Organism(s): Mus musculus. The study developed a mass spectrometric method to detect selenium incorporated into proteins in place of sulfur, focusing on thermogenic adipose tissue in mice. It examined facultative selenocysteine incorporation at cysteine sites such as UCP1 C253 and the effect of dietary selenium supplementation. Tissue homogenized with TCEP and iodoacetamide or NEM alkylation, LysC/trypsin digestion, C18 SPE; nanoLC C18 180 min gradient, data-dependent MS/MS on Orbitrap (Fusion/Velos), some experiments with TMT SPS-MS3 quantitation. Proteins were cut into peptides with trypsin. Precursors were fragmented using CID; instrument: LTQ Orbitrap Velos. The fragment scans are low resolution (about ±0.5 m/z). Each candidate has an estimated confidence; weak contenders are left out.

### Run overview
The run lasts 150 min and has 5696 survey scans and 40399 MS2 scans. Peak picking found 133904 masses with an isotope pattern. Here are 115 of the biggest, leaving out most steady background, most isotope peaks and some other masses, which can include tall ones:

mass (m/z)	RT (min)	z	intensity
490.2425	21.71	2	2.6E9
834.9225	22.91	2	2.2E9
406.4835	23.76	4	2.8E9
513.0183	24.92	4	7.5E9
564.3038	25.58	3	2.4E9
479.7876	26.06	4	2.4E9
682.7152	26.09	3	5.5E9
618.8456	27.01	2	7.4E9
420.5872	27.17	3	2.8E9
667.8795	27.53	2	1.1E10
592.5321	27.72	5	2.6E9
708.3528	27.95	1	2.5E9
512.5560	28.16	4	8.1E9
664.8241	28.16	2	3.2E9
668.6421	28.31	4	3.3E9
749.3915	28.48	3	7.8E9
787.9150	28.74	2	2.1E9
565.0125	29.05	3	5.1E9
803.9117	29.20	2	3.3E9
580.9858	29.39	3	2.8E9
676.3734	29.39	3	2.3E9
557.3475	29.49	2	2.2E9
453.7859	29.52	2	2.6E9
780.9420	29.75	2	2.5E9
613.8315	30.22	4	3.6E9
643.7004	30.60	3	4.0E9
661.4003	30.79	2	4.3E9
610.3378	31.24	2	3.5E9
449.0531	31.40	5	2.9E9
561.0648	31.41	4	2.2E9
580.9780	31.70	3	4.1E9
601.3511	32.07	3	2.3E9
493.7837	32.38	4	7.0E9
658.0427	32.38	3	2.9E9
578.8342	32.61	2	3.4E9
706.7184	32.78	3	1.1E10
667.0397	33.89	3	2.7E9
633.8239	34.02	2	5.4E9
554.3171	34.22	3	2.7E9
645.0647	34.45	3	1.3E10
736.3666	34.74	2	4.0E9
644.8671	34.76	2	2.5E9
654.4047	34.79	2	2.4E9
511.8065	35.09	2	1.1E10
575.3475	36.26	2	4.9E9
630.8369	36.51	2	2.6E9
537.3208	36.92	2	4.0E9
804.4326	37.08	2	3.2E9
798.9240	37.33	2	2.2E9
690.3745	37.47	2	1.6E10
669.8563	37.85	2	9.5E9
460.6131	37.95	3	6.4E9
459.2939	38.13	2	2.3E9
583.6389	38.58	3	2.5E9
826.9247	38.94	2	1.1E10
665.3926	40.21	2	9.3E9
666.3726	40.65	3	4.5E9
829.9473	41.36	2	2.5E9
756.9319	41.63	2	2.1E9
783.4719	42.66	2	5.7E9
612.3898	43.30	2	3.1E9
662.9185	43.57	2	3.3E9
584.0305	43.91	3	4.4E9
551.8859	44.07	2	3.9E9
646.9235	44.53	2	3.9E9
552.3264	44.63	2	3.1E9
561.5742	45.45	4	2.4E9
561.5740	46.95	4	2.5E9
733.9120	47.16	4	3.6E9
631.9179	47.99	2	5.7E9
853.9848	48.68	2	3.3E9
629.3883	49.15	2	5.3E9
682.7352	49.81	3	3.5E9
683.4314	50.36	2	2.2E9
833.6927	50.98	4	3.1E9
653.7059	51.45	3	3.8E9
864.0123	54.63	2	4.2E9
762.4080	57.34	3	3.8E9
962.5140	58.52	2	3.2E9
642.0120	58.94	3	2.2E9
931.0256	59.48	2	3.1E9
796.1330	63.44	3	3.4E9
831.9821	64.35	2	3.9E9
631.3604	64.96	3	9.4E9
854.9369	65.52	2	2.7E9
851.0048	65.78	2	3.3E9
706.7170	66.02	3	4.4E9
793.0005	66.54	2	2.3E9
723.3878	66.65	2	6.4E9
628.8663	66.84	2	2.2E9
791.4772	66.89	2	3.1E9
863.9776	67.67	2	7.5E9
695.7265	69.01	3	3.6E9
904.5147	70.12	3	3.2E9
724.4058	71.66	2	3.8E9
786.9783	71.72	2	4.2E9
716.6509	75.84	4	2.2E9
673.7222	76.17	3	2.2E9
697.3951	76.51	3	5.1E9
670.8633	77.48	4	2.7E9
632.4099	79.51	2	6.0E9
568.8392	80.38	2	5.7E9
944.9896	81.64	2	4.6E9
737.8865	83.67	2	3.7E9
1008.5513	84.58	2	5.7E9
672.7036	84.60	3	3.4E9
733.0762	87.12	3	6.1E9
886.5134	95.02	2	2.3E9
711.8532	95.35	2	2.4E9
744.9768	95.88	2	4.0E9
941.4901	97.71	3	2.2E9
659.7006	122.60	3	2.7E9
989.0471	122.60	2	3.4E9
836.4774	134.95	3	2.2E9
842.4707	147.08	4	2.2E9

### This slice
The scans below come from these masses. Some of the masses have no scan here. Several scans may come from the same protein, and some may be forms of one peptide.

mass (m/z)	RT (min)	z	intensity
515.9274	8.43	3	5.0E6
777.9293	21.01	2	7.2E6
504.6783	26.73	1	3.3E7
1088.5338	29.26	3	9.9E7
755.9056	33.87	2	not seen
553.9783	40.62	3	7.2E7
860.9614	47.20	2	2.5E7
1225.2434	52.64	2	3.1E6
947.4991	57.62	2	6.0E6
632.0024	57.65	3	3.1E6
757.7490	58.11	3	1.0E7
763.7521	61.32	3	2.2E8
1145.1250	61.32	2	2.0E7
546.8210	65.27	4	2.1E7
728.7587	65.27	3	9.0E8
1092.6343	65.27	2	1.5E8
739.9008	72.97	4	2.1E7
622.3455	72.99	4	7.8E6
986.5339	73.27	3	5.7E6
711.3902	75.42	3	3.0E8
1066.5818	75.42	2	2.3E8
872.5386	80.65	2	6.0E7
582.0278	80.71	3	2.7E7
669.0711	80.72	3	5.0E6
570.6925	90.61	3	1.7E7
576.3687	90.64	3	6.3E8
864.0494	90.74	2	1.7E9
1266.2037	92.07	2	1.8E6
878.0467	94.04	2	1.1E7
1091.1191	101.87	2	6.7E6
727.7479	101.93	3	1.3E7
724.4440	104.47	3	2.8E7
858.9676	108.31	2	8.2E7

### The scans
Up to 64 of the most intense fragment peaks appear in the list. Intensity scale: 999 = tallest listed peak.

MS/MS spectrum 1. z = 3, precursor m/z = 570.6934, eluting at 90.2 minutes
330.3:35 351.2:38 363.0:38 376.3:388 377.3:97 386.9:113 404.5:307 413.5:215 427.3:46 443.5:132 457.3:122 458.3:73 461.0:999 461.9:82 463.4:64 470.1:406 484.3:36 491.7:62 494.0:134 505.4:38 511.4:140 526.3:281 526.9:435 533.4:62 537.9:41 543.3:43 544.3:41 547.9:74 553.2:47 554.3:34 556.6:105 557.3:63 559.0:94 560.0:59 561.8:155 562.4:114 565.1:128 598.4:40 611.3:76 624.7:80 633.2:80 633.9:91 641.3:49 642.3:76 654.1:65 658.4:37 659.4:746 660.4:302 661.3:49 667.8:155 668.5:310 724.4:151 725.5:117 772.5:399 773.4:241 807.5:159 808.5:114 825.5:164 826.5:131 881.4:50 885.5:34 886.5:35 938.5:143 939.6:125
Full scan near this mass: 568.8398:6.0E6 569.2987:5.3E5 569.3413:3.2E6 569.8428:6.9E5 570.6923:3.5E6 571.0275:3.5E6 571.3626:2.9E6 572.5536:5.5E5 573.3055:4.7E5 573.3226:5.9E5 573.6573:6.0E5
Suggested sequence: [TMT6plex]-NIPGITLLN[Ammonia-loss]VSK[TMT6plex] (0.75); else something else (0.25)
Source protein: Large ribosomal subunit protein uL4 (Rpl4, Q9D8E6), if the peptide is right
Ion assignments:
376.3 → y1
377.3 → y1 isotope
386.9 → y5 2+
404.5 → b6-H2O 2+
413.5 → b6 2+
443.5 → y6 2+
457.3 → b2
461.0 → b7-H2O 2+
463.4 → y2
470.1 → b7 2+
494.0 → y7 2+
526.3 → a3 or b8 2+
562.4 → y3
611.3 → b4
624.7 → b10 2+
641.3 → y4-H2O
642.3 → y4-NH3
659.4 → y4
660.4 → y4 isotope
667.8 → b11 2+
724.4 → b5
772.5 → y5
773.4 → y5 isotope
807.5 → b6-H2O
825.5 → b6
885.5 → y6
938.5 → b7

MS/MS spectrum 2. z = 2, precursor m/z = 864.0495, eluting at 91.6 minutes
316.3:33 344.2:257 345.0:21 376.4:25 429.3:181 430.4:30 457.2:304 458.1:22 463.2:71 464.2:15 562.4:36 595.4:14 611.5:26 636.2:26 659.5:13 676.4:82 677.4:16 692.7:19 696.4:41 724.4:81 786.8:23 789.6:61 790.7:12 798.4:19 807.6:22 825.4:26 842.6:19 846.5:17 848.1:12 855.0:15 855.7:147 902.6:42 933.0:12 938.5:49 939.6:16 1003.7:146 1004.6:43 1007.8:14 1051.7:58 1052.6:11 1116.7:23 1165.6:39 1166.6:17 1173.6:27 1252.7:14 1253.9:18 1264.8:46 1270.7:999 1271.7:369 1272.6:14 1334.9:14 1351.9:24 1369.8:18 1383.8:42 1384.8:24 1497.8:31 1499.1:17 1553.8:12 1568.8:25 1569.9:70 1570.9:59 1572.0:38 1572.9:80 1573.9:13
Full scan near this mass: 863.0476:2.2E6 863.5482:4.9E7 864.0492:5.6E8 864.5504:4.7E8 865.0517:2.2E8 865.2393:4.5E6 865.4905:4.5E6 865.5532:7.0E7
Suggested sequence: [TMT6plex]-NIPGITLLNVSK[TMT6plex] (0.99)
Source protein: Large ribosomal subunit protein uL4 (Rpl4, Q9D8E6)
Ion assignments:
344.2 → b1
376.4 → y1
429.3 → a2
457.2 → b2
458.1 → b2 isotope
463.2 → y2
464.2 → y2 isotope
562.4 → y3
611.5 → b4
676.4 → y4
677.4 → y4 isotope
696.4 → a5
724.4 → b5
789.6 → y5
790.7 → y5 isotope
807.6 → b6-H2O
825.4 → b6
902.6 → y6
938.5 → b7
939.6 → b7 isotope
1003.7 → y7
1004.6 → y7 isotope
1051.7 → b8
1052.6 → b8 isotope
1116.7 → y8
1165.6 → b9
1166.6 → b9 isotope
1173.6 → y9
1264.8 → b10
1270.7 → y10
1271.7 → y10 isotope
1351.9 → b11
1383.8 → y11
1384.8 → y11 isotope

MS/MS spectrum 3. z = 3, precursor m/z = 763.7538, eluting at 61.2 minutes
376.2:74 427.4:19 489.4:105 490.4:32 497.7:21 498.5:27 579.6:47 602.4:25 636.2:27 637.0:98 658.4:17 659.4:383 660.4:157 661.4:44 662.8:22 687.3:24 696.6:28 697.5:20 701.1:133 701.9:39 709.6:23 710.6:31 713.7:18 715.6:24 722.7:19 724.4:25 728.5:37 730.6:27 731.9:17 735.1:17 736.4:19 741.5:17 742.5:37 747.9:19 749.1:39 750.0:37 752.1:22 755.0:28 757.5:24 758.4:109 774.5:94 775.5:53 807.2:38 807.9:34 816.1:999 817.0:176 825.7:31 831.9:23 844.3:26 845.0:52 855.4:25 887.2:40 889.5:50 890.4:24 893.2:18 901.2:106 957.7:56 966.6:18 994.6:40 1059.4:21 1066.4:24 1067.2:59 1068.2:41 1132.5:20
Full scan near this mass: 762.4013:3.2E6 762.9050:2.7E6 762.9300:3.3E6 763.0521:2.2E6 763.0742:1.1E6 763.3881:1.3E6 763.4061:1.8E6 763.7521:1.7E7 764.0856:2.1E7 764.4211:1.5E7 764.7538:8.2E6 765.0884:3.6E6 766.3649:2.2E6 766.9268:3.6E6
Suggested sequence: [TMT6plex]-RGPC[Nethylmaleimide]IIYNEDN[Deamidated]GIIK[TMT6plex] (0.98)
Source protein: Large ribosomal subunit protein uL4 (Rpl4, Q9D8E6)
Ion assignments:
376.2 → y1
489.4 → y2
490.4 → y2 isotope
602.4 → y3
659.4 → y4
660.4 → y4 isotope
701.1 → b9 2+
757.5 → y5-NH3
758.4 → b10 2+
774.5 → y5
775.5 → y5 isotope
816.1 → b11 2+
889.5 → y6
890.4 → y6 isotope
901.2 → b13 2+
994.6 → b6
1132.5 → y8

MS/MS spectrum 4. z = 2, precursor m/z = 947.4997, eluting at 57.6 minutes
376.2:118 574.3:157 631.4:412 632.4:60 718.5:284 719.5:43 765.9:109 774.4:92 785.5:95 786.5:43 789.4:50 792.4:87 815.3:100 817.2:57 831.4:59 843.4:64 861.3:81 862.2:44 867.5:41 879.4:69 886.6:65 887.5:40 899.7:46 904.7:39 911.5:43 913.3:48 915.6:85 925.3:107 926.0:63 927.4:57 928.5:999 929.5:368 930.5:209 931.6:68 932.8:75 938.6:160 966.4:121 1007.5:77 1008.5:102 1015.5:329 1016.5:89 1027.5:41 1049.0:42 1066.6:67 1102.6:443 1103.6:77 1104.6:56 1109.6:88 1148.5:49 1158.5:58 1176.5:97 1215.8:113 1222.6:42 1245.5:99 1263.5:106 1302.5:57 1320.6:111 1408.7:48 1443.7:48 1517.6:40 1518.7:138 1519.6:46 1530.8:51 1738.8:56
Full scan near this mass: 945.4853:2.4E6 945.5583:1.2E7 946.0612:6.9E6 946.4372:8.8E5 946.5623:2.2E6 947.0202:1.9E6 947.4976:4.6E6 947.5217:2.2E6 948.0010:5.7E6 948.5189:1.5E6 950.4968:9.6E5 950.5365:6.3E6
Suggested sequence: TYVSC[Nethylmaleimide]LSSPLSGPTK[TMT6plex] (0.99)
Source protein: A-kinase anchor protein 1, mitochondrial (Akap1, O08715)
Ion assignments:
376.2 → y1
574.3 → y3
631.4 → y4
632.4 → y4 isotope
718.5 → y5
719.5 → y5 isotope
765.9 → y12 2+
774.4 → b6-H2O
792.4 → b6
815.3 → y13 2+
831.4 → y6
861.3 → b7-H2O
862.2 → b7-H2O isotope
879.4 → b7
911.5 → y7-NH3
928.5 → y7
929.5 → y7 isotope
938.6 → parent-H2O 2+
966.4 → b8
1015.5 → y8
1016.5 → y8 isotope
1102.6 → y9
1103.6 → y9 isotope
1148.5 → a10
1158.5 → b10-H2O
1176.5 → b10
1215.8 → y10
1245.5 → b11-H2O
1263.5 → b11
1302.5 → b12-H2O
1320.6 → b12
1443.7 → y11
1518.7 → b14
1519.6 → b14 isotope
1530.8 → y12

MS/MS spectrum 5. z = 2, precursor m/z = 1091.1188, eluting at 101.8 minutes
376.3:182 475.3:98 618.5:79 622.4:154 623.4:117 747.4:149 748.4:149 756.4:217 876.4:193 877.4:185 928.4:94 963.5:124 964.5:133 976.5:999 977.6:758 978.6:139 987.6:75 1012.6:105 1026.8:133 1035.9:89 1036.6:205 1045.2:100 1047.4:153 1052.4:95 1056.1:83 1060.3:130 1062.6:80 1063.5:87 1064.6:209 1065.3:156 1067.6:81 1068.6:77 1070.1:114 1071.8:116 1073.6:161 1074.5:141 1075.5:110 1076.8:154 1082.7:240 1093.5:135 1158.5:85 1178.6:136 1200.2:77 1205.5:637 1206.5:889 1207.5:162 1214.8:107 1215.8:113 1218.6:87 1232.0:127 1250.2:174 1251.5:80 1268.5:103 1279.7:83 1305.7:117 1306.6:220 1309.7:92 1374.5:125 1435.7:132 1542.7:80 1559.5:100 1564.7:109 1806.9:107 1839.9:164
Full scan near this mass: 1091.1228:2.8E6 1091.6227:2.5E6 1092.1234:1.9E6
Suggested sequence: [TMT6plex]-IFQEESEIPASVFVK[TMT6plex] (0.99)
Source protein: Caveolae-associated protein 2 (Cavin2, Q63918)
Ion assignments:
376.3 → y1
475.3 → y2
618.5 → b3
622.4 → y3
747.4 → b4
876.4 → b5
963.5 → b6
976.5 → y7
977.6 → y7 isotope
1205.5 → b8
1218.6 → y9
1305.7 → y10
1542.7 → b12-NH3

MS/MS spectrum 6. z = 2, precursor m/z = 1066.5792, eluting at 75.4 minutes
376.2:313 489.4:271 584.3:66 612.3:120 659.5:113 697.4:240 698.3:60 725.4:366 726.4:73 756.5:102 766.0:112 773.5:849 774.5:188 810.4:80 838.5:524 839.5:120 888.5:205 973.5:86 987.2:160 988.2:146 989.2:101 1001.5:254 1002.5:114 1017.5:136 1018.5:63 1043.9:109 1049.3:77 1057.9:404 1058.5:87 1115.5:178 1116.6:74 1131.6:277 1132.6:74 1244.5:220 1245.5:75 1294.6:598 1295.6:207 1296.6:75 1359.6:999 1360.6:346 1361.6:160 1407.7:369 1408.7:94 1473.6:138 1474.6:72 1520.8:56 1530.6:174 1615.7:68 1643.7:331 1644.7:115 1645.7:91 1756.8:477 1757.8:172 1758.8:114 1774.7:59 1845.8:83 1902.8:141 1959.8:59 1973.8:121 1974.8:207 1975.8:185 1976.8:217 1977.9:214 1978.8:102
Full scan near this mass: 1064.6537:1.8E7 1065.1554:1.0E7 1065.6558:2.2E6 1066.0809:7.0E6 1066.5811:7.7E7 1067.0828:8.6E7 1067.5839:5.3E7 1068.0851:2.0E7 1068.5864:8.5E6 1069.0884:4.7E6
Compared with scan 3, this peptide measures about 157.10 Da lighter. Shared peaks include scan 3's y1, y2 and y4.
Suggested sequence: [TMT6plex]-GPC[Nethylmaleimide]IIYNEDNGIIK[TMT6plex] (0.99)
Source protein: Large ribosomal subunit protein uL4 (Rpl4, Q9D8E6)
Ion assignments:
376.2 → y1
489.4 → y2
612.3 → b3
659.5 → y4
697.4 → a4
725.4 → b4
726.4 → b4 isotope
773.5 → y5
774.5 → y5 isotope
810.4 → a5
838.5 → b5
839.5 → b5 isotope
888.5 → y6
973.5 → a6
1001.5 → b6
1002.5 → b6 isotope
1017.5 → y7
1018.5 → y7 isotope
1057.9 → parent-H2O 2+
1058.5 → parent-NH3 2+
1115.5 → b7
1116.6 → b7 isotope
1131.6 → y8
1132.6 → y8 isotope
1244.5 → b8
1245.5 → b8 isotope
1294.6 → y9
1295.6 → y9 isotope
1359.6 → b9
1360.6 → b9 isotope
1407.7 → y10
1408.7 → y10 isotope
1473.6 → b10
1474.6 → b10 isotope
1520.8 → y11
1530.6 → b11
1615.7 → a12
1643.7 → b12
1644.7 → b12 isotope
1756.8 → b13
1757.8 → b13 isotope
1845.8 → y13

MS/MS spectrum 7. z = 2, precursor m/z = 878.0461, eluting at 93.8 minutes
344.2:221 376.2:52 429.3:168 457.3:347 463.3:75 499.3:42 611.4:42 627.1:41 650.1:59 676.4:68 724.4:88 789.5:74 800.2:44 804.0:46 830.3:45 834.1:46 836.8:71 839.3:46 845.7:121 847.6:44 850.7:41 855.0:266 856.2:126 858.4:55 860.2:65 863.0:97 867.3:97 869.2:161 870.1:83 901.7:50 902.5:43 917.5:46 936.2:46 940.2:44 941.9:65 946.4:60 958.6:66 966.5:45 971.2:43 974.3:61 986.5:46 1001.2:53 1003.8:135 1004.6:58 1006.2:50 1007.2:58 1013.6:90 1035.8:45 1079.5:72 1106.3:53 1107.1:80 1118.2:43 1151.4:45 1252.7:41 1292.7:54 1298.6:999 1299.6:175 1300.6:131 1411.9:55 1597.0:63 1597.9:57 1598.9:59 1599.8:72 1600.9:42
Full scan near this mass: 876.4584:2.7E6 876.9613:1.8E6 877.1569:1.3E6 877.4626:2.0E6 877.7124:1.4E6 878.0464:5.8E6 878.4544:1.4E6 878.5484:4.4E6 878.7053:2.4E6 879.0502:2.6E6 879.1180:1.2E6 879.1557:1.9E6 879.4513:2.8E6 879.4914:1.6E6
Against scan 2, this peptide measures about 27.99 Da heavier. Recurring here: scan 2's b1, b2, b4, b5, y1, y2, y4 and y5. Shifted by that mass: scan 2's b7 to 966.5, b8 to 1079.5, b10 to 1292.7, y10 to 1298.6, y11 to 1411.9.
Suggested sequence: [TMT6plex]-NIPGIT[Formyl]LLNVSK[TMT6plex] (0.85); else something else (0.15)
Source protein: Large ribosomal subunit protein uL4 (Rpl4, Q9D8E6)
Ion assignments:
344.2 → b1
376.2 → y1
429.3 → a2
457.3 → b2
463.3 → y2
611.4 → b4
676.4 → y4
724.4 → b5
789.5 → y5
869.2 → parent-H2O 2+
966.5 → b7
1013.6 → y7-H2O
1079.5 → b8
1292.7 → b10
1298.6 → y10
1299.6 → y10 isotope
1411.9 → y11

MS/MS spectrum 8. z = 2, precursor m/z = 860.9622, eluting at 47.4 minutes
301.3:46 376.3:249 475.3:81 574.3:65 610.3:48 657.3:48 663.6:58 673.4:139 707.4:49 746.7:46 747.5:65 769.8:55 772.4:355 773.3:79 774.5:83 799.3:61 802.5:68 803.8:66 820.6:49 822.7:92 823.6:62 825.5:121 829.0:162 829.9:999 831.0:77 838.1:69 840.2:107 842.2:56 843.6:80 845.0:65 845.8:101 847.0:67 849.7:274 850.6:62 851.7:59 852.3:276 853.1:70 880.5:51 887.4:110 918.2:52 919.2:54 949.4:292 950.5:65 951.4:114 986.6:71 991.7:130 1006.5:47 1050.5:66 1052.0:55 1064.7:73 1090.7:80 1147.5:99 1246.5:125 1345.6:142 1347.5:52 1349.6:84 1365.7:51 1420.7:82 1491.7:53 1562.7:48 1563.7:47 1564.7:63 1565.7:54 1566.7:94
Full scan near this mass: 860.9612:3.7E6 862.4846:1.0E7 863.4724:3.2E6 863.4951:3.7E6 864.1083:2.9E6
Suggested sequence: [TMT6plex]-AAGC[Nethylmaleimide]DFNNVVK[TMT6plex] (0.99)
Source protein: 2-iminobutanoate/2-iminopropanoate deaminase (Rida, P52760)
Ion assignments:
301.3 → b1
376.3 → y1
475.3 → y2
574.3 → y3
657.3 → b4
772.4 → b5
773.3 → b5 isotope
802.5 → y5
919.2 → b6
949.4 → y6
950.5 → y6 isotope
1147.5 → b8
1246.5 → b9
1345.6 → b10
1349.6 → y9
1420.7 → y10

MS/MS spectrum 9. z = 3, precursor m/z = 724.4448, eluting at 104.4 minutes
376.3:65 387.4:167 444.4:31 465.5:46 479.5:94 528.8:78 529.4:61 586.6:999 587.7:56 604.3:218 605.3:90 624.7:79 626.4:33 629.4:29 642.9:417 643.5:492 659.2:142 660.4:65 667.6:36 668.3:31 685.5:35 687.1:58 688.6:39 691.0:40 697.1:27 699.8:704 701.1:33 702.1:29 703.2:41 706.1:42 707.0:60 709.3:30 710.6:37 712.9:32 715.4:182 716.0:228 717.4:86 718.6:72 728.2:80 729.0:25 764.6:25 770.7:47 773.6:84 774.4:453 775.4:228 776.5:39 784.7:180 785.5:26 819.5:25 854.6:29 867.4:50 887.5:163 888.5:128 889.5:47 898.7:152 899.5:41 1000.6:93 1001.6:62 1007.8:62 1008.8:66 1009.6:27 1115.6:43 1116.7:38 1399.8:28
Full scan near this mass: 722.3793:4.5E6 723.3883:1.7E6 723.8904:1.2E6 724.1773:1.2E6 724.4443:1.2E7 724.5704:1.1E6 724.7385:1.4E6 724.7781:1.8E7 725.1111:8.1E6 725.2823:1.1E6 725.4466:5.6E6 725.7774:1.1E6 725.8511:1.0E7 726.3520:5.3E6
Suggested sequence: [TMT6plex]-AK[TMT6plex]DALVDIIGIC[Nethylmaleimide]K[TMT6plex] (0.99)
Source protein: Replication protein A 70 kDa DNA-binding subunit (Rpa1, Q8VEE4)
Ion assignments:
376.3 → y1
387.4 → b3 2+
479.5 → b5 2+
528.8 → b6 2+
586.6 → b7 2+
604.3 → y2
605.3 → y2 isotope
642.9 → b8 2+
699.8 → b9 2+ or y10 2+
717.4 → y3
728.2 → b10 2+
773.6 → b3
774.4 → y4
775.4 → y4 isotope
784.7 → b11 2+
887.5 → y5
898.7 → b12 2+
1000.6 → y6
1001.6 → y6 isotope
1115.6 → y7
1116.7 → y7 isotope

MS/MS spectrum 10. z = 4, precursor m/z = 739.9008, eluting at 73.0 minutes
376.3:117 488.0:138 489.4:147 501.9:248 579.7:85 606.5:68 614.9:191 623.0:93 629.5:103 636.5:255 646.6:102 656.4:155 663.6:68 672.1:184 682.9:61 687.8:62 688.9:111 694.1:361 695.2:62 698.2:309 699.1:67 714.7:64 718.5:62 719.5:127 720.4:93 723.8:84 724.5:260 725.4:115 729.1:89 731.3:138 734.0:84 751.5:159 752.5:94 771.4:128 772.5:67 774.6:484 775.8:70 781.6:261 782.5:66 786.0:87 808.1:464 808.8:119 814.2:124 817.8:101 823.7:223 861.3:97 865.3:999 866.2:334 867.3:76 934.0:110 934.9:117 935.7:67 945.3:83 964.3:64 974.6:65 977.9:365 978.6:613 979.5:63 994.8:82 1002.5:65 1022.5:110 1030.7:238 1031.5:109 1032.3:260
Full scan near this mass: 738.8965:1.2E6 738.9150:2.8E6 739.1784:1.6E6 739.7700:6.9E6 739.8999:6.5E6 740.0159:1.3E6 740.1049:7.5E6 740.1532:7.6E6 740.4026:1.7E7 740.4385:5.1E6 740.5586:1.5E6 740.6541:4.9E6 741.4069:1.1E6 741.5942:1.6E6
Suggested sequence: [TMT6plex]-GRLYPWGVVEVENPEHNDFLK[TMT6plex] (0.99)
Source protein: Septin-2 (Septin2, P42208)
Ion assignments:
376.3 → y1
489.4 → y2
501.9 → b6 2+ or y6 2+
614.9 → y8 2+
629.5 → b9 2+
636.5 → y3
672.1 → y9 2+
694.1 → b10 2+
698.2 → b16 3+
719.5 → b4
751.5 → y4
752.5 → y4 isotope
774.6 → b18 3+
786.0 → y11 2+
808.1 → b12 2+
865.3 → b13 2+
974.6 → a6
977.9 → y15 2+ or b15 2+

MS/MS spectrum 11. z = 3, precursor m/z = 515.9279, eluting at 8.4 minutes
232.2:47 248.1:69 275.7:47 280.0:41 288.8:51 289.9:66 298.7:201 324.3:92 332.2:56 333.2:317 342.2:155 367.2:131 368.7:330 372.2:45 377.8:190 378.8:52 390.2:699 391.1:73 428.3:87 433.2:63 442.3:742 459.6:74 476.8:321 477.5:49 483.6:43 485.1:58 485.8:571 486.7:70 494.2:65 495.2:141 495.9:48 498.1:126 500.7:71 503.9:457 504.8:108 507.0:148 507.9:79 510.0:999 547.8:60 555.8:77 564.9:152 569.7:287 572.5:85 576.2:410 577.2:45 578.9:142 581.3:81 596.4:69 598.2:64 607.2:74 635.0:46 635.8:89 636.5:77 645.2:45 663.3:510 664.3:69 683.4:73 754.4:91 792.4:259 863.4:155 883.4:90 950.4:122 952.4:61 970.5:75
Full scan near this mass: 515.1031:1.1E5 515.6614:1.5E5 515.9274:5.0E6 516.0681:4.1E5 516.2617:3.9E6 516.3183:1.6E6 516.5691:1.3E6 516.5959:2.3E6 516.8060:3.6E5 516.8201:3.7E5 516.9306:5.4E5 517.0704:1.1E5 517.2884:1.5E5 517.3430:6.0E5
Suggested sequence: [TMT6plex]-HQTSAESWGTGR (0.99)
Source protein: Large ribosomal subunit protein uL4 (Rpl4, Q9D8E6)
Ion assignments:
232.2 → y2
248.1 → b2 2+
298.7 → b3 2+
332.2 → y6 2+
333.2 → y3
342.2 → b4 2+
367.2 → b1
372.2 → y4-H2O
377.8 → b5 2+
390.2 → y4
391.1 → y4 isotope
442.3 → b6 2+
476.8 → b7-H2O 2+
485.8 → b7 2+
495.2 → b2
510.0 → parent-H2O 3+
569.7 → b8-H2O 2+
576.2 → y5
577.2 → y5 isotope
578.9 → b8 2+
581.3 → y11-H2O 2+
596.4 → b3
607.2 → b9 2+
663.3 → y6
664.3 → y6 isotope
683.4 → b4
754.4 → b5
792.4 → y7
863.4 → y8
883.4 → b6
950.4 → y9
952.4 → b7-H2O
970.5 → b7

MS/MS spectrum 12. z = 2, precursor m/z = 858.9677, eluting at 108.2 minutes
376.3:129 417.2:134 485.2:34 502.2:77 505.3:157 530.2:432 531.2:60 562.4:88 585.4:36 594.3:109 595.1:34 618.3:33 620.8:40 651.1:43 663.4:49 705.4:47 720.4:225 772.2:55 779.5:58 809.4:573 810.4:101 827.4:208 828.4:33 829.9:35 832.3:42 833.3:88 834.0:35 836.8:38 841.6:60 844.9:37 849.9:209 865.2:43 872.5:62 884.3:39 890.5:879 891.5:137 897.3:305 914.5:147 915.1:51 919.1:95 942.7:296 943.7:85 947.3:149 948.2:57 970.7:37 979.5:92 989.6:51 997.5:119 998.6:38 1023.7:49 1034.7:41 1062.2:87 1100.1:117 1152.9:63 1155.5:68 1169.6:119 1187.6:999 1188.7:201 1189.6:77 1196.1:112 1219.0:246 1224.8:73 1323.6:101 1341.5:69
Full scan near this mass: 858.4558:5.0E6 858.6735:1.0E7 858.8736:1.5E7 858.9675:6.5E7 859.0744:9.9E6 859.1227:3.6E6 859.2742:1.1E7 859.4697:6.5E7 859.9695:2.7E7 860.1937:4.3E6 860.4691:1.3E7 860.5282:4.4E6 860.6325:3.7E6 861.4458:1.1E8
Suggested sequence: [Acetyl]-MENIPTVGLGTWK[TMT6plex] (0.99)
Source protein: 1,5-anhydro-D-fructose reductase (Akr1e2, Q9DCT1)
Ion assignments:
376.3 → y1
417.2 → b3
502.2 → a4
530.2 → b4
531.2 → b4 isotope
562.4 → y2
594.3 → y9 2+
651.1 → y10 2+
663.4 → y3
720.4 → y4
809.4 → b7-H2O
827.4 → b7
828.4 → b7 isotope
849.9 → parent-H2O 2+
872.5 → y6-H2O
884.3 → b8
890.5 → y6
891.5 → y6 isotope
979.5 → b9-H2O
989.6 → y7
997.5 → b9
998.6 → b9 isotope
1155.5 → b11
1169.6 → y9-H2O
1187.6 → y9
1188.7 → y9 isotope
1323.6 → b12-H2O
1341.5 → b12

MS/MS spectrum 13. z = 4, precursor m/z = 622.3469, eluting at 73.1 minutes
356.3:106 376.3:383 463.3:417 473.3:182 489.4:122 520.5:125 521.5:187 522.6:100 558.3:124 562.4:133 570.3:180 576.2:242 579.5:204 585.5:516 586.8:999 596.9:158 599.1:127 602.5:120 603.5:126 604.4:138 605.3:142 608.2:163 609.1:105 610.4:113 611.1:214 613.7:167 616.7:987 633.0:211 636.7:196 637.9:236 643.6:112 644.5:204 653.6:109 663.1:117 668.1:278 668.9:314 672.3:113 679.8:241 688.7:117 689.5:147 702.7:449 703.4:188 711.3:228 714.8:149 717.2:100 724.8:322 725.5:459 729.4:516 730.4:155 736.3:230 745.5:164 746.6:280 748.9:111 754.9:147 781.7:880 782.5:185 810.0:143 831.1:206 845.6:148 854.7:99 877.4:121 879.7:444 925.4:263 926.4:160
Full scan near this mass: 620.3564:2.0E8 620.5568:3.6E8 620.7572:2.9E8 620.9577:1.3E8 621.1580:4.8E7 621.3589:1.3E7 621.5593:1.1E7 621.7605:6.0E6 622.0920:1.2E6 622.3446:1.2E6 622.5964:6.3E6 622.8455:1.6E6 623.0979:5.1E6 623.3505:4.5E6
Suggested sequence: [TMT6plex]-LC[Nethylmaleimide]ASPVLLAHHEQLFQVAR (0.99)
Source protein: Proline dehydrogenase 1, mitochondrial (Prodh, Q9WU79)
Ion assignments:
473.3 → y4
585.5 → b13 3+
586.8 → y15 3+
633.0 → y10 2+
711.3 → b4-H2O
724.8 → y12 2+
729.4 → b4
730.4 → b4 isotope
748.9 → b11 2+
781.7 → y13 2+
831.1 → y14 2+
877.4 → b13 2+
879.7 → y15 2+
925.4 → b6
926.4 → b6 isotope

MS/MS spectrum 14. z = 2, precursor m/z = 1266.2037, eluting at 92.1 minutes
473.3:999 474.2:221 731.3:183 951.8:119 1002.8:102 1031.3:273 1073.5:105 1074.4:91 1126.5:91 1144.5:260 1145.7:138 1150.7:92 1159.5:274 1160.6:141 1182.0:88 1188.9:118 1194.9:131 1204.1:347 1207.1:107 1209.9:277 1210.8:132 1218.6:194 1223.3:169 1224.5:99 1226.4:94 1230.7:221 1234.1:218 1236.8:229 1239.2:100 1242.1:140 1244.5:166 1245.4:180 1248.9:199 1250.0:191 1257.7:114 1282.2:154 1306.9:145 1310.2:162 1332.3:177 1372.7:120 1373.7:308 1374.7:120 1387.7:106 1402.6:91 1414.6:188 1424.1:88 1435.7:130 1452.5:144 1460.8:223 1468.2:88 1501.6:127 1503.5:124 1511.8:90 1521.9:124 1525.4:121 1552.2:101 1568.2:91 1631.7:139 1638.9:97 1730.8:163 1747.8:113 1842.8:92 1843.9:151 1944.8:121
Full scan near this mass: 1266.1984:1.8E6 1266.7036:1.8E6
Suggested sequence: [TMT6plex]-VSVSESNVLLDEEVLTDPK[TMT6plex] (0.90)
Source protein: Neurofibromin (Nf1, Q04690)
Ion assignments:
473.3 → y2
474.2 → y2 isotope
731.3 → b5
1031.3 → b8
1126.5 → b9-H2O
1144.5 → b9
1145.7 → b9 isotope
1159.5 → y8
1160.6 → y8 isotope
1372.7 → b11
1387.7 → y10
1501.6 → b12
1842.8 → b15

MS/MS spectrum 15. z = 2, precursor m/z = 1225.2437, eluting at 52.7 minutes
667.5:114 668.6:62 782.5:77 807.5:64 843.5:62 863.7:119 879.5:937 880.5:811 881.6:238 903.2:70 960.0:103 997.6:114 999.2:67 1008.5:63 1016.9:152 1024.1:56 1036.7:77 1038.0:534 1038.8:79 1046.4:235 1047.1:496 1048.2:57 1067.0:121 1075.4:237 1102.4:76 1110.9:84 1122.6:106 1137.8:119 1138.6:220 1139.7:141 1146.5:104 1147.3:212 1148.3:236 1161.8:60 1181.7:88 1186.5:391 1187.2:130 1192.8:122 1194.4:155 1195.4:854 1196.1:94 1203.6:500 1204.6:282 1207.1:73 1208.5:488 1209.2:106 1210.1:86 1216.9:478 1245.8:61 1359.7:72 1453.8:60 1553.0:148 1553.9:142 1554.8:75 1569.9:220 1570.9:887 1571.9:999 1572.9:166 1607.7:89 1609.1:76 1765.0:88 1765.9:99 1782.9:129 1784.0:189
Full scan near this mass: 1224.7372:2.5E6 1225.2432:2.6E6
Suggested sequence: [TMT6plex]-APIRPDIVNFVHTNLRK[TMT6plex] picked at isotope +1 (0.10); else [TMT6plex]-APIRPDIVN[Deamidated]FVHTNLRK[TMT6plex] (0.10); else [TMT6plex]-GVNLFEQELVLVPIHRK[TMT6plex] (0.05); else something else (0.75)
Source protein: Large ribosomal subunit protein uL4 (Rpl4, Q9D8E6), if the peptide is right
Ion assignments (top candidate):
667.5 → b4
668.6 → b4 isotope
879.5 → b6
997.6 → y6
1569.9 → y11
1570.9 → b12-H2O
1571.9 → b12-NH3
1572.9 → b12-NH3 isotope
1765.0 → y13-NH3
1765.9 → y13-NH3 isotope

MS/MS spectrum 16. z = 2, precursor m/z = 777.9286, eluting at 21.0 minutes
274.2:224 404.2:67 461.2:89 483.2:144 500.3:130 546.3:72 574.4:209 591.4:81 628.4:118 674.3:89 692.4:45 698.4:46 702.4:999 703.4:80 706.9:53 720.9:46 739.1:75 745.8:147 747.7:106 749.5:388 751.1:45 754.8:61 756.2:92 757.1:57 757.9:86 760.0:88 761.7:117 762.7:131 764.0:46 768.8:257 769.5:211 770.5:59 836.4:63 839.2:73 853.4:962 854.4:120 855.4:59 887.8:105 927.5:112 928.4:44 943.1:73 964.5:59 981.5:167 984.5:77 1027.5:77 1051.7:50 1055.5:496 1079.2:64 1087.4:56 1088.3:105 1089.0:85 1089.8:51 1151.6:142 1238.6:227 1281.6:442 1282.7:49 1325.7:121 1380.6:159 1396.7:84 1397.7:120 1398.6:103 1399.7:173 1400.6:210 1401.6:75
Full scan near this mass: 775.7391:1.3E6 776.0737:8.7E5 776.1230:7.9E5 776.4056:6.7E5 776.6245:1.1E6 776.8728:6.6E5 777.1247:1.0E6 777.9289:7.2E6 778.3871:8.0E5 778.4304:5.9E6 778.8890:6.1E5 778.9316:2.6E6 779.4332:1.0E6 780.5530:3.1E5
Suggested sequence: [TMT6plex]-SSGLQPQGAPEVR (0.99)
Source protein: Kinesin family member 13B (Kif13b, A0A286YCV9)
Ion assignments:
274.2 → y2
404.2 → b2
461.2 → b3
483.2 → y4-NH3
500.3 → y4
546.3 → a4
574.4 → b4
628.4 → y6
674.3 → a5
702.4 → b5
703.4 → b5 isotope
756.2 → y7
757.1 → y7 isotope
768.8 → parent-H2O 2+
836.4 → y8-NH3
853.4 → y8
854.4 → y8 isotope
927.5 → b7
928.4 → b7 isotope
964.5 → y9-NH3
981.5 → y9
984.5 → b8
1027.5 → a9
1055.5 → b9
1151.6 → y11
1238.6 → y12
1281.6 → b11
1282.7 → b11 isotope
1380.6 → b12

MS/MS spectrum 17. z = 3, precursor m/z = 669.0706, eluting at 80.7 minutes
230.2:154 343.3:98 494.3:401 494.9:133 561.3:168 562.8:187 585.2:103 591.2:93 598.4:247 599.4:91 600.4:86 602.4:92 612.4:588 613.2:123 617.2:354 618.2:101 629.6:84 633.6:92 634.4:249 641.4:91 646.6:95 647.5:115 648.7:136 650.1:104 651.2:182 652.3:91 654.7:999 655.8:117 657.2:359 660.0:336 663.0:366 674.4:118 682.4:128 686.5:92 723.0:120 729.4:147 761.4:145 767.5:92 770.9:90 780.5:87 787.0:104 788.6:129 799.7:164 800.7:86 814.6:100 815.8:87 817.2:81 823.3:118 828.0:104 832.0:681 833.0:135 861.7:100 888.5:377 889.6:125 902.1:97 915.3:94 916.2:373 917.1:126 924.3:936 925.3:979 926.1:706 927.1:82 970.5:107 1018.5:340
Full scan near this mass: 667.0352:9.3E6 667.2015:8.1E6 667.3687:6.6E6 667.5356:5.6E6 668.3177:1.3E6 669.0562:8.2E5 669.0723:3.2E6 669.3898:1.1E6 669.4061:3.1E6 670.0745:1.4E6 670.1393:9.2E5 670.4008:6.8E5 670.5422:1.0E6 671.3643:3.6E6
Suggested sequence: [TMT6plex]-LSMLSQEIQTLK[TMT6plex]R (0.99)
Source protein: Fasciculation and elongation protein zeta-2 (Fez2, Q6TYB5)
Ion assignments:
343.3 → b1
494.3 → y6 2+
561.3 → b3
663.0 → parent-H2O 3+
674.4 → b4
723.0 → y10 2+
761.4 → b5
788.6 → y11 2+
832.0 → y12 2+
916.2 → b12 2+
1018.5 → b7

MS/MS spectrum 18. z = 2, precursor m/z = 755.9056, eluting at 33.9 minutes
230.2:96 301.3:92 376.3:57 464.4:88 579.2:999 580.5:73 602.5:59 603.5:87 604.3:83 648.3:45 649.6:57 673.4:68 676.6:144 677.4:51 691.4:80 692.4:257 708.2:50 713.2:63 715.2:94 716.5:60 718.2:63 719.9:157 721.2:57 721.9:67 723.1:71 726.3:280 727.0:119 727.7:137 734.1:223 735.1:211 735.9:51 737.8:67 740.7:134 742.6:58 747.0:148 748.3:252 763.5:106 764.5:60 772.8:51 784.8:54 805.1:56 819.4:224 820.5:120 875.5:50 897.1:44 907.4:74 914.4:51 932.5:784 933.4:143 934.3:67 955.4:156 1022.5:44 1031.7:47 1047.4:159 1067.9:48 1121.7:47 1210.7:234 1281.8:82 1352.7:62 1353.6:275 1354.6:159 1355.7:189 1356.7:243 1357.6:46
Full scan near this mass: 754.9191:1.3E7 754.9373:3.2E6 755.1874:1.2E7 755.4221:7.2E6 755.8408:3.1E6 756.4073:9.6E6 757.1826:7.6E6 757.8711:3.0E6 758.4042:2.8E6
Suggested sequence: [TMT6plex]-AYDLAGSC[Nethylmaleimide]K[TMT6plex] (0.99)
Source protein: DNA topoisomerase 2-beta (Top2b, Q64511)
Ion assignments:
301.3 → b1
376.3 → y1
464.4 → b2
579.2 → b3
604.3 → y2
673.4 → y3-H2O
691.4 → y3
692.4 → b4
747.0 → parent-H2O 2+
748.3 → y4
763.5 → b5
764.5 → b5 isotope
819.4 → y5
820.5 → b6
907.4 → b7
932.5 → y6
933.4 → y6 isotope
1047.4 → y7
1210.7 → y8

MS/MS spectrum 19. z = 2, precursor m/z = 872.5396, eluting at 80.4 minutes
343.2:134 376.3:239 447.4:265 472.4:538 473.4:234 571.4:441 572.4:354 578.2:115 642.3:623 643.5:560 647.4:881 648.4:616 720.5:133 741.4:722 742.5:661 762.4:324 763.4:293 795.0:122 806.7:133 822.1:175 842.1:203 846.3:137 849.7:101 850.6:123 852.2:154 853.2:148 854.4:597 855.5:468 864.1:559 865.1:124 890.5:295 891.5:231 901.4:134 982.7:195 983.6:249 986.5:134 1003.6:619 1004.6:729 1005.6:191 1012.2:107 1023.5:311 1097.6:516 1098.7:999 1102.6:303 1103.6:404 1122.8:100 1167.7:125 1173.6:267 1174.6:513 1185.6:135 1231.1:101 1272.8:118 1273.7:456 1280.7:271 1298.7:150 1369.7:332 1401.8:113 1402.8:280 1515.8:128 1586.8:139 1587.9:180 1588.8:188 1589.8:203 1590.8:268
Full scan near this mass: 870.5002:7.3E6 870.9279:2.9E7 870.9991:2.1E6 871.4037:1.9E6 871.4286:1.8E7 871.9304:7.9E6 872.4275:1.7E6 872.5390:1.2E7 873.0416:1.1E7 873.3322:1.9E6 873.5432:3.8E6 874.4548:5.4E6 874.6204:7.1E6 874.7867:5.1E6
Suggested sequence: [TMT6plex]-LEVAVLQDSIAK[TMT6plex] (0.99)
Source protein: Proline dehydrogenase 1, mitochondrial (Prodh, Q9WU79)
Ion assignments:
343.2 → b1
376.3 → y1
447.4 → y2
472.4 → b2
473.4 → b2 isotope
571.4 → b3
642.3 → b4
647.4 → y4
741.4 → b5
762.4 → y5
854.4 → b6
890.5 → y6
982.7 → b7
1003.6 → y7
1097.6 → b8
1102.6 → y8
1167.7 → b9-NH3
1173.6 → y9
1272.8 → y10
1280.7 → b10-NH3
1401.8 → y11

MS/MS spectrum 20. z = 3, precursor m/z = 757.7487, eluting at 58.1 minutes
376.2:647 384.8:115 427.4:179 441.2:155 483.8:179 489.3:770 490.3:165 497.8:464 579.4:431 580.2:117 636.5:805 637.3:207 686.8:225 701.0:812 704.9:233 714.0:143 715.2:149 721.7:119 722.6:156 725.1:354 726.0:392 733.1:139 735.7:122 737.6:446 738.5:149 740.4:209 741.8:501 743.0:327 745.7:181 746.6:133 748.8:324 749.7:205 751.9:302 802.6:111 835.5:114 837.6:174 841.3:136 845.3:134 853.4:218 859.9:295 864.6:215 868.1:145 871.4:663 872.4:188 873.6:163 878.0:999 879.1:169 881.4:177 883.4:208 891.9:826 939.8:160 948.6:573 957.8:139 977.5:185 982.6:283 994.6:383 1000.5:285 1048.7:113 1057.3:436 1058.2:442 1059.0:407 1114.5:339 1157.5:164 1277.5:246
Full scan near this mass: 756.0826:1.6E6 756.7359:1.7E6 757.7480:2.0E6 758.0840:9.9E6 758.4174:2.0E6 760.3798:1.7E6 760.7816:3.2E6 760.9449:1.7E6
Relative to scan 3, the neutral mass is about 18.02 Da lighter. The peaks in common include that scan's b6, b9 2+, y1 and y2. Shifted by that mass, divided by the ion's charge: that scan's b13 2+ to 891.9, y6 to 871.4, y8 to 1114.5.
Suggested sequence: [TMT6plex]-RGPC[Nethylmaleimide]IIYNEDN[Ammonia-loss]GIIK[TMT6plex] (0.70); else something else (0.30)
Source protein: Large ribosomal subunit protein uL4 (Rpl4, Q9D8E6), if the peptide is right
Ion assignments:
376.2 → y1
384.8 → b4 2+
441.2 → b5 2+
489.3 → y2
490.3 → y2 isotope
497.8 → b6 2+
579.4 → b7 2+
636.5 → b8 2+
701.0 → b9 2+
740.4 → a4
751.9 → parent-H2O 3+
835.5 → b12 2+
853.4 → y6-H2O or a5
871.4 → y6
872.4 → y6 isotope
881.4 → b5
891.9 → b13 2+
948.6 → b14 2+
977.5 → b6-NH3
994.6 → b6
1000.5 → y7
1114.5 → y8
1157.5 → b7
1277.5 → y9

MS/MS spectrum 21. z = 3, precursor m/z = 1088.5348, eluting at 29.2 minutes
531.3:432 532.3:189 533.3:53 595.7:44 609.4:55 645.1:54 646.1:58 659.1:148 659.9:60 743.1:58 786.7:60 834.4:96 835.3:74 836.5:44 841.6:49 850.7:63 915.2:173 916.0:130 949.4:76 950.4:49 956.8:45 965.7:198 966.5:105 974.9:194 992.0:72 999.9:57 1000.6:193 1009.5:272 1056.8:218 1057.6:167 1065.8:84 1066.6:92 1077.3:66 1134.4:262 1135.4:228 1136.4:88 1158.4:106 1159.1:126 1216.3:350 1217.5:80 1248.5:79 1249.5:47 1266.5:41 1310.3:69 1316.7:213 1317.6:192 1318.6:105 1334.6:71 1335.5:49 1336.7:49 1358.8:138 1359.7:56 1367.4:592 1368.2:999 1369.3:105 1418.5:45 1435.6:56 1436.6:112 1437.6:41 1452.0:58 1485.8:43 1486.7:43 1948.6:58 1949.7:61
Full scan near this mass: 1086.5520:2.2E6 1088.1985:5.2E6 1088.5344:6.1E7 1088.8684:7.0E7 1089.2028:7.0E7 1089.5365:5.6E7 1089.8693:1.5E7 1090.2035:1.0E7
Suggested sequence: [TMT6plex]-GK[TMT6plex]EESC[Nethylmaleimide]VPASQETSLGQDTSDPASTR (0.99)
Source protein: A-kinase anchor protein 1, mitochondrial (Akap1, O08715)
Ion assignments:
531.3 → y5
532.3 → y5 isotope
609.4 → b6 2+
646.1 → y6
659.1 → b7 2+ or y13-H2O 2+
743.1 → b9 2+
834.4 → y8
850.7 → b11 2+
915.2 → b12 2+
949.4 → y9
950.4 → y9 isotope
974.9 → y19 2+
1065.8 → b15 2+
1077.3 → y10
1134.4 → y11
1135.4 → y11 isotope
1158.4 → b17 2+
1316.7 → b7
1317.6 → b7 isotope
1334.6 → y13
1335.5 → y13 isotope
1367.4 → b21 2+
1418.5 → y14-NH3
1435.6 → y14
1485.8 → b24-H2O 2+

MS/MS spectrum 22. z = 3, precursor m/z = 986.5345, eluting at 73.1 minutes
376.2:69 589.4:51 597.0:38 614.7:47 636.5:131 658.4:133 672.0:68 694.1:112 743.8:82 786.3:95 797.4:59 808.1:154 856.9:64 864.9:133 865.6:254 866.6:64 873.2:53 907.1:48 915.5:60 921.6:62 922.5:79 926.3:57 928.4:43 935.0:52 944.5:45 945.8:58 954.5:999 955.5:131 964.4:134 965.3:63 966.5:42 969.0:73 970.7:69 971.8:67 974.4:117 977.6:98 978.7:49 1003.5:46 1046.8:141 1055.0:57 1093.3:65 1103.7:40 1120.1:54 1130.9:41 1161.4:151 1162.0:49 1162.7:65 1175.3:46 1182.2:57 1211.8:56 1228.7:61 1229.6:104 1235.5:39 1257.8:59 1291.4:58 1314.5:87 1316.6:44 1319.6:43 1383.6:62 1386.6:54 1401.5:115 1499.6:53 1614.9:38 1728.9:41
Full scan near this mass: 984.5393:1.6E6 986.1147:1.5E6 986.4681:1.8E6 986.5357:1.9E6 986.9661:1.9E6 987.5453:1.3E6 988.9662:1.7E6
Suggested sequence: [TMT6plex]-GRLYPWGVVEVENPEHNDFLK[TMT6plex] picked at isotope +1 (0.95)
Source protein: Septin-2 (Septin2, P42208)
Ion assignments:
636.5 → y3
672.0 → y9 2+
694.1 → b10 2+
743.8 → b11 2+
786.3 → y11 2+
808.1 → b12 2+
864.9 → b13 2+
865.6 → y5
866.6 → y5 isotope
1046.8 → b16 2+
1103.7 → b17 2+
1161.4 → b18 2+
1211.8 → y8-NH3
1228.7 → y8
1291.4 → b20 2+
1614.9 → b12
1728.9 → b13

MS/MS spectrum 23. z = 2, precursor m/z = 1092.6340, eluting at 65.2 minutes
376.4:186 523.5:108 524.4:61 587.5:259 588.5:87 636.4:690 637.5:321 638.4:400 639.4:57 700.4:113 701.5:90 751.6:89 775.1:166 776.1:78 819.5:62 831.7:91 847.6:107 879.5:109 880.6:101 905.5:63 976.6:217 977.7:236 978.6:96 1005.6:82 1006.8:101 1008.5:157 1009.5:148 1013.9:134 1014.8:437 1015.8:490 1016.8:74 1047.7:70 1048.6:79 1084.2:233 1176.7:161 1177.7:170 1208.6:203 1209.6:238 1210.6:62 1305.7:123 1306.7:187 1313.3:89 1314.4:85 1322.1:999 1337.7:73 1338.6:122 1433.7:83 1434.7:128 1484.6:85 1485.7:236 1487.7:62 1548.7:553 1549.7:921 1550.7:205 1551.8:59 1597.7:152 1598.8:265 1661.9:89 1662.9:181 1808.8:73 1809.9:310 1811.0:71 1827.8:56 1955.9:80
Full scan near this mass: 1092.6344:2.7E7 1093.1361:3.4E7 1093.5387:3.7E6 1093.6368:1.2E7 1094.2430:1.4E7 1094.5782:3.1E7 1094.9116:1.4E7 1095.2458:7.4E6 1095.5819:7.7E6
Suggested sequence: [TMT6plex]-K[TMT6plex]LFEAEEQDLFK[TMT6plex] (0.99)
Source protein: EH domain-containing protein 1 (Ehd1, Q9WVK4)
Ion assignments:
376.4 → y1
523.5 → y2
587.5 → b1
588.5 → b1 isotope
636.4 → y3
637.5 → y3 isotope
700.4 → b2
751.6 → y4
775.1 → b9 2+
819.5 → a3
831.7 → b10 2+
847.6 → b3
879.5 → y5
976.6 → b4
1008.5 → y6
1047.7 → b5
1176.7 → b6
1208.6 → y8
1305.7 → b7
1337.7 → y9
1433.7 → b8
1484.6 → y10
1548.7 → b9
1597.7 → y11
1661.9 → b10
1808.8 → b11

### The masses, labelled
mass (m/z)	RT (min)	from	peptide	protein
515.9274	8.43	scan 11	[TMT6plex]-HQTSAESWGTGR	Rpl4
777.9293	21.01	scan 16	[TMT6plex]-SSGLQPQGAPEVR	Kif13b
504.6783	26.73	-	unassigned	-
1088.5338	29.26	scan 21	[TMT6plex]-GK[TMT6plex]EESC[Nethylmaleimide]VPASQETSLGQDTSDPASTR	Akap1
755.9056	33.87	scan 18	[TMT6plex]-AYDLAGSC[Nethylmaleimide]K[TMT6plex]	Top2b
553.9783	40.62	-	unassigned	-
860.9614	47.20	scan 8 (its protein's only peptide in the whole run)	[TMT6plex]-AAGC[Nethylmaleimide]DFNNVVK[TMT6plex]	Rida (rests on one peptide)
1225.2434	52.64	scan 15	[TMT6plex]-APIRPDIVNFVHTNLRK[TMT6plex] picked at isotope +1 (only a guess)	Rpl4, if the peptide is right
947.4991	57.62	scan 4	TYVSC[Nethylmaleimide]LSSPLSGPTK[TMT6plex]	Akap1
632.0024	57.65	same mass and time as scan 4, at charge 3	TYVSC[Nethylmaleimide]LSSPLSGPTK[TMT6plex]	Akap1
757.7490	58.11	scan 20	[TMT6plex]-RGPC[Nethylmaleimide]IIYNEDN[Ammonia-loss]GIIK[TMT6plex] (uncertain)	Rpl4, if the peptide is right
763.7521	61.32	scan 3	[TMT6plex]-RGPC[Nethylmaleimide]IIYNEDN[Deamidated]GIIK[TMT6plex]	Rpl4
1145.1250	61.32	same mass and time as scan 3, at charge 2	[TMT6plex]-RGPC[Nethylmaleimide]IIYNEDN[Deamidated]GIIK[TMT6plex]	Rpl4
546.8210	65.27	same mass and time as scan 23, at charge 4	[TMT6plex]-K[TMT6plex]LFEAEEQDLFK[TMT6plex]	Ehd1
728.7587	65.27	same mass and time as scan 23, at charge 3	[TMT6plex]-K[TMT6plex]LFEAEEQDLFK[TMT6plex]	Ehd1
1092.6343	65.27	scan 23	[TMT6plex]-K[TMT6plex]LFEAEEQDLFK[TMT6plex]	Ehd1
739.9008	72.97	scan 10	[TMT6plex]-GRLYPWGVVEVENPEHNDFLK[TMT6plex]	Septin2
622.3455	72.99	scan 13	[TMT6plex]-LC[Nethylmaleimide]ASPVLLAHHEQLFQVAR	Prodh
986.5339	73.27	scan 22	[TMT6plex]-GRLYPWGVVEVENPEHNDFLK[TMT6plex] picked at isotope +1	Septin2
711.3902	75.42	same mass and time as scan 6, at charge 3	[TMT6plex]-GPC[Nethylmaleimide]IIYNEDNGIIK[TMT6plex]	Rpl4
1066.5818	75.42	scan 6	[TMT6plex]-GPC[Nethylmaleimide]IIYNEDNGIIK[TMT6plex]	Rpl4
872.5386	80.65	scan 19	[TMT6plex]-LEVAVLQDSIAK[TMT6plex]	Prodh
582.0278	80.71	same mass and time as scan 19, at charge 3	[TMT6plex]-LEVAVLQDSIAK[TMT6plex]	Prodh
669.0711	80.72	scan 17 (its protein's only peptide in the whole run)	[TMT6plex]-LSMLSQEIQTLK[TMT6plex]R	Fez2 (rests on one peptide)
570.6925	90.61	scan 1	[TMT6plex]-NIPGITLLN[Ammonia-loss]VSK[TMT6plex] (uncertain)	Rpl4, if the peptide is right
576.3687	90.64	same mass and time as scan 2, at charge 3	[TMT6plex]-NIPGITLLNVSK[TMT6plex]	Rpl4
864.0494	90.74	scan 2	[TMT6plex]-NIPGITLLNVSK[TMT6plex]	Rpl4
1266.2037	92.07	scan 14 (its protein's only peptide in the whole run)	[TMT6plex]-VSVSESNVLLDEEVLTDPK[TMT6plex]	Nf1 (rests on one peptide)
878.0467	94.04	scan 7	[TMT6plex]-NIPGIT[Formyl]LLNVSK[TMT6plex]	Rpl4
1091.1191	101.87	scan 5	[TMT6plex]-IFQEESEIPASVFVK[TMT6plex]	Cavin2
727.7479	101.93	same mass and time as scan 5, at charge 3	[TMT6plex]-IFQEESEIPASVFVK[TMT6plex]	Cavin2
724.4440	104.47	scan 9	[TMT6plex]-AK[TMT6plex]DALVDIIGIC[Nethylmaleimide]K[TMT6plex]	Rpa1
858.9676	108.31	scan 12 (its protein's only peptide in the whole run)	[Acetyl]-MENIPTVGLGTWK[TMT6plex]	Akr1e2 (rests on one peptide)

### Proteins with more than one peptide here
- Scans 2, 3, 6, 7 and 11: 4 peptides of Large ribosomal subunit protein uL4 (Rpl4, Q9D8E6). These scans cover residues 60-71, 205-219 and 223-234 of its 419 residues. Scans 1, 15 and 20 may belong here too.
- Scans 4 and 21: 2 peptides of A-kinase anchor protein 1, mitochondrial (Akap1, O08715). These scans cover residues 347-372 and 388-402 of its 857 residues.
- Scans 13 and 19: 2 peptides of Proline dehydrogenase 1, mitochondrial (Prodh, Q9WU79). These scans cover residues 78-96 and 276-287 of its 599 residues.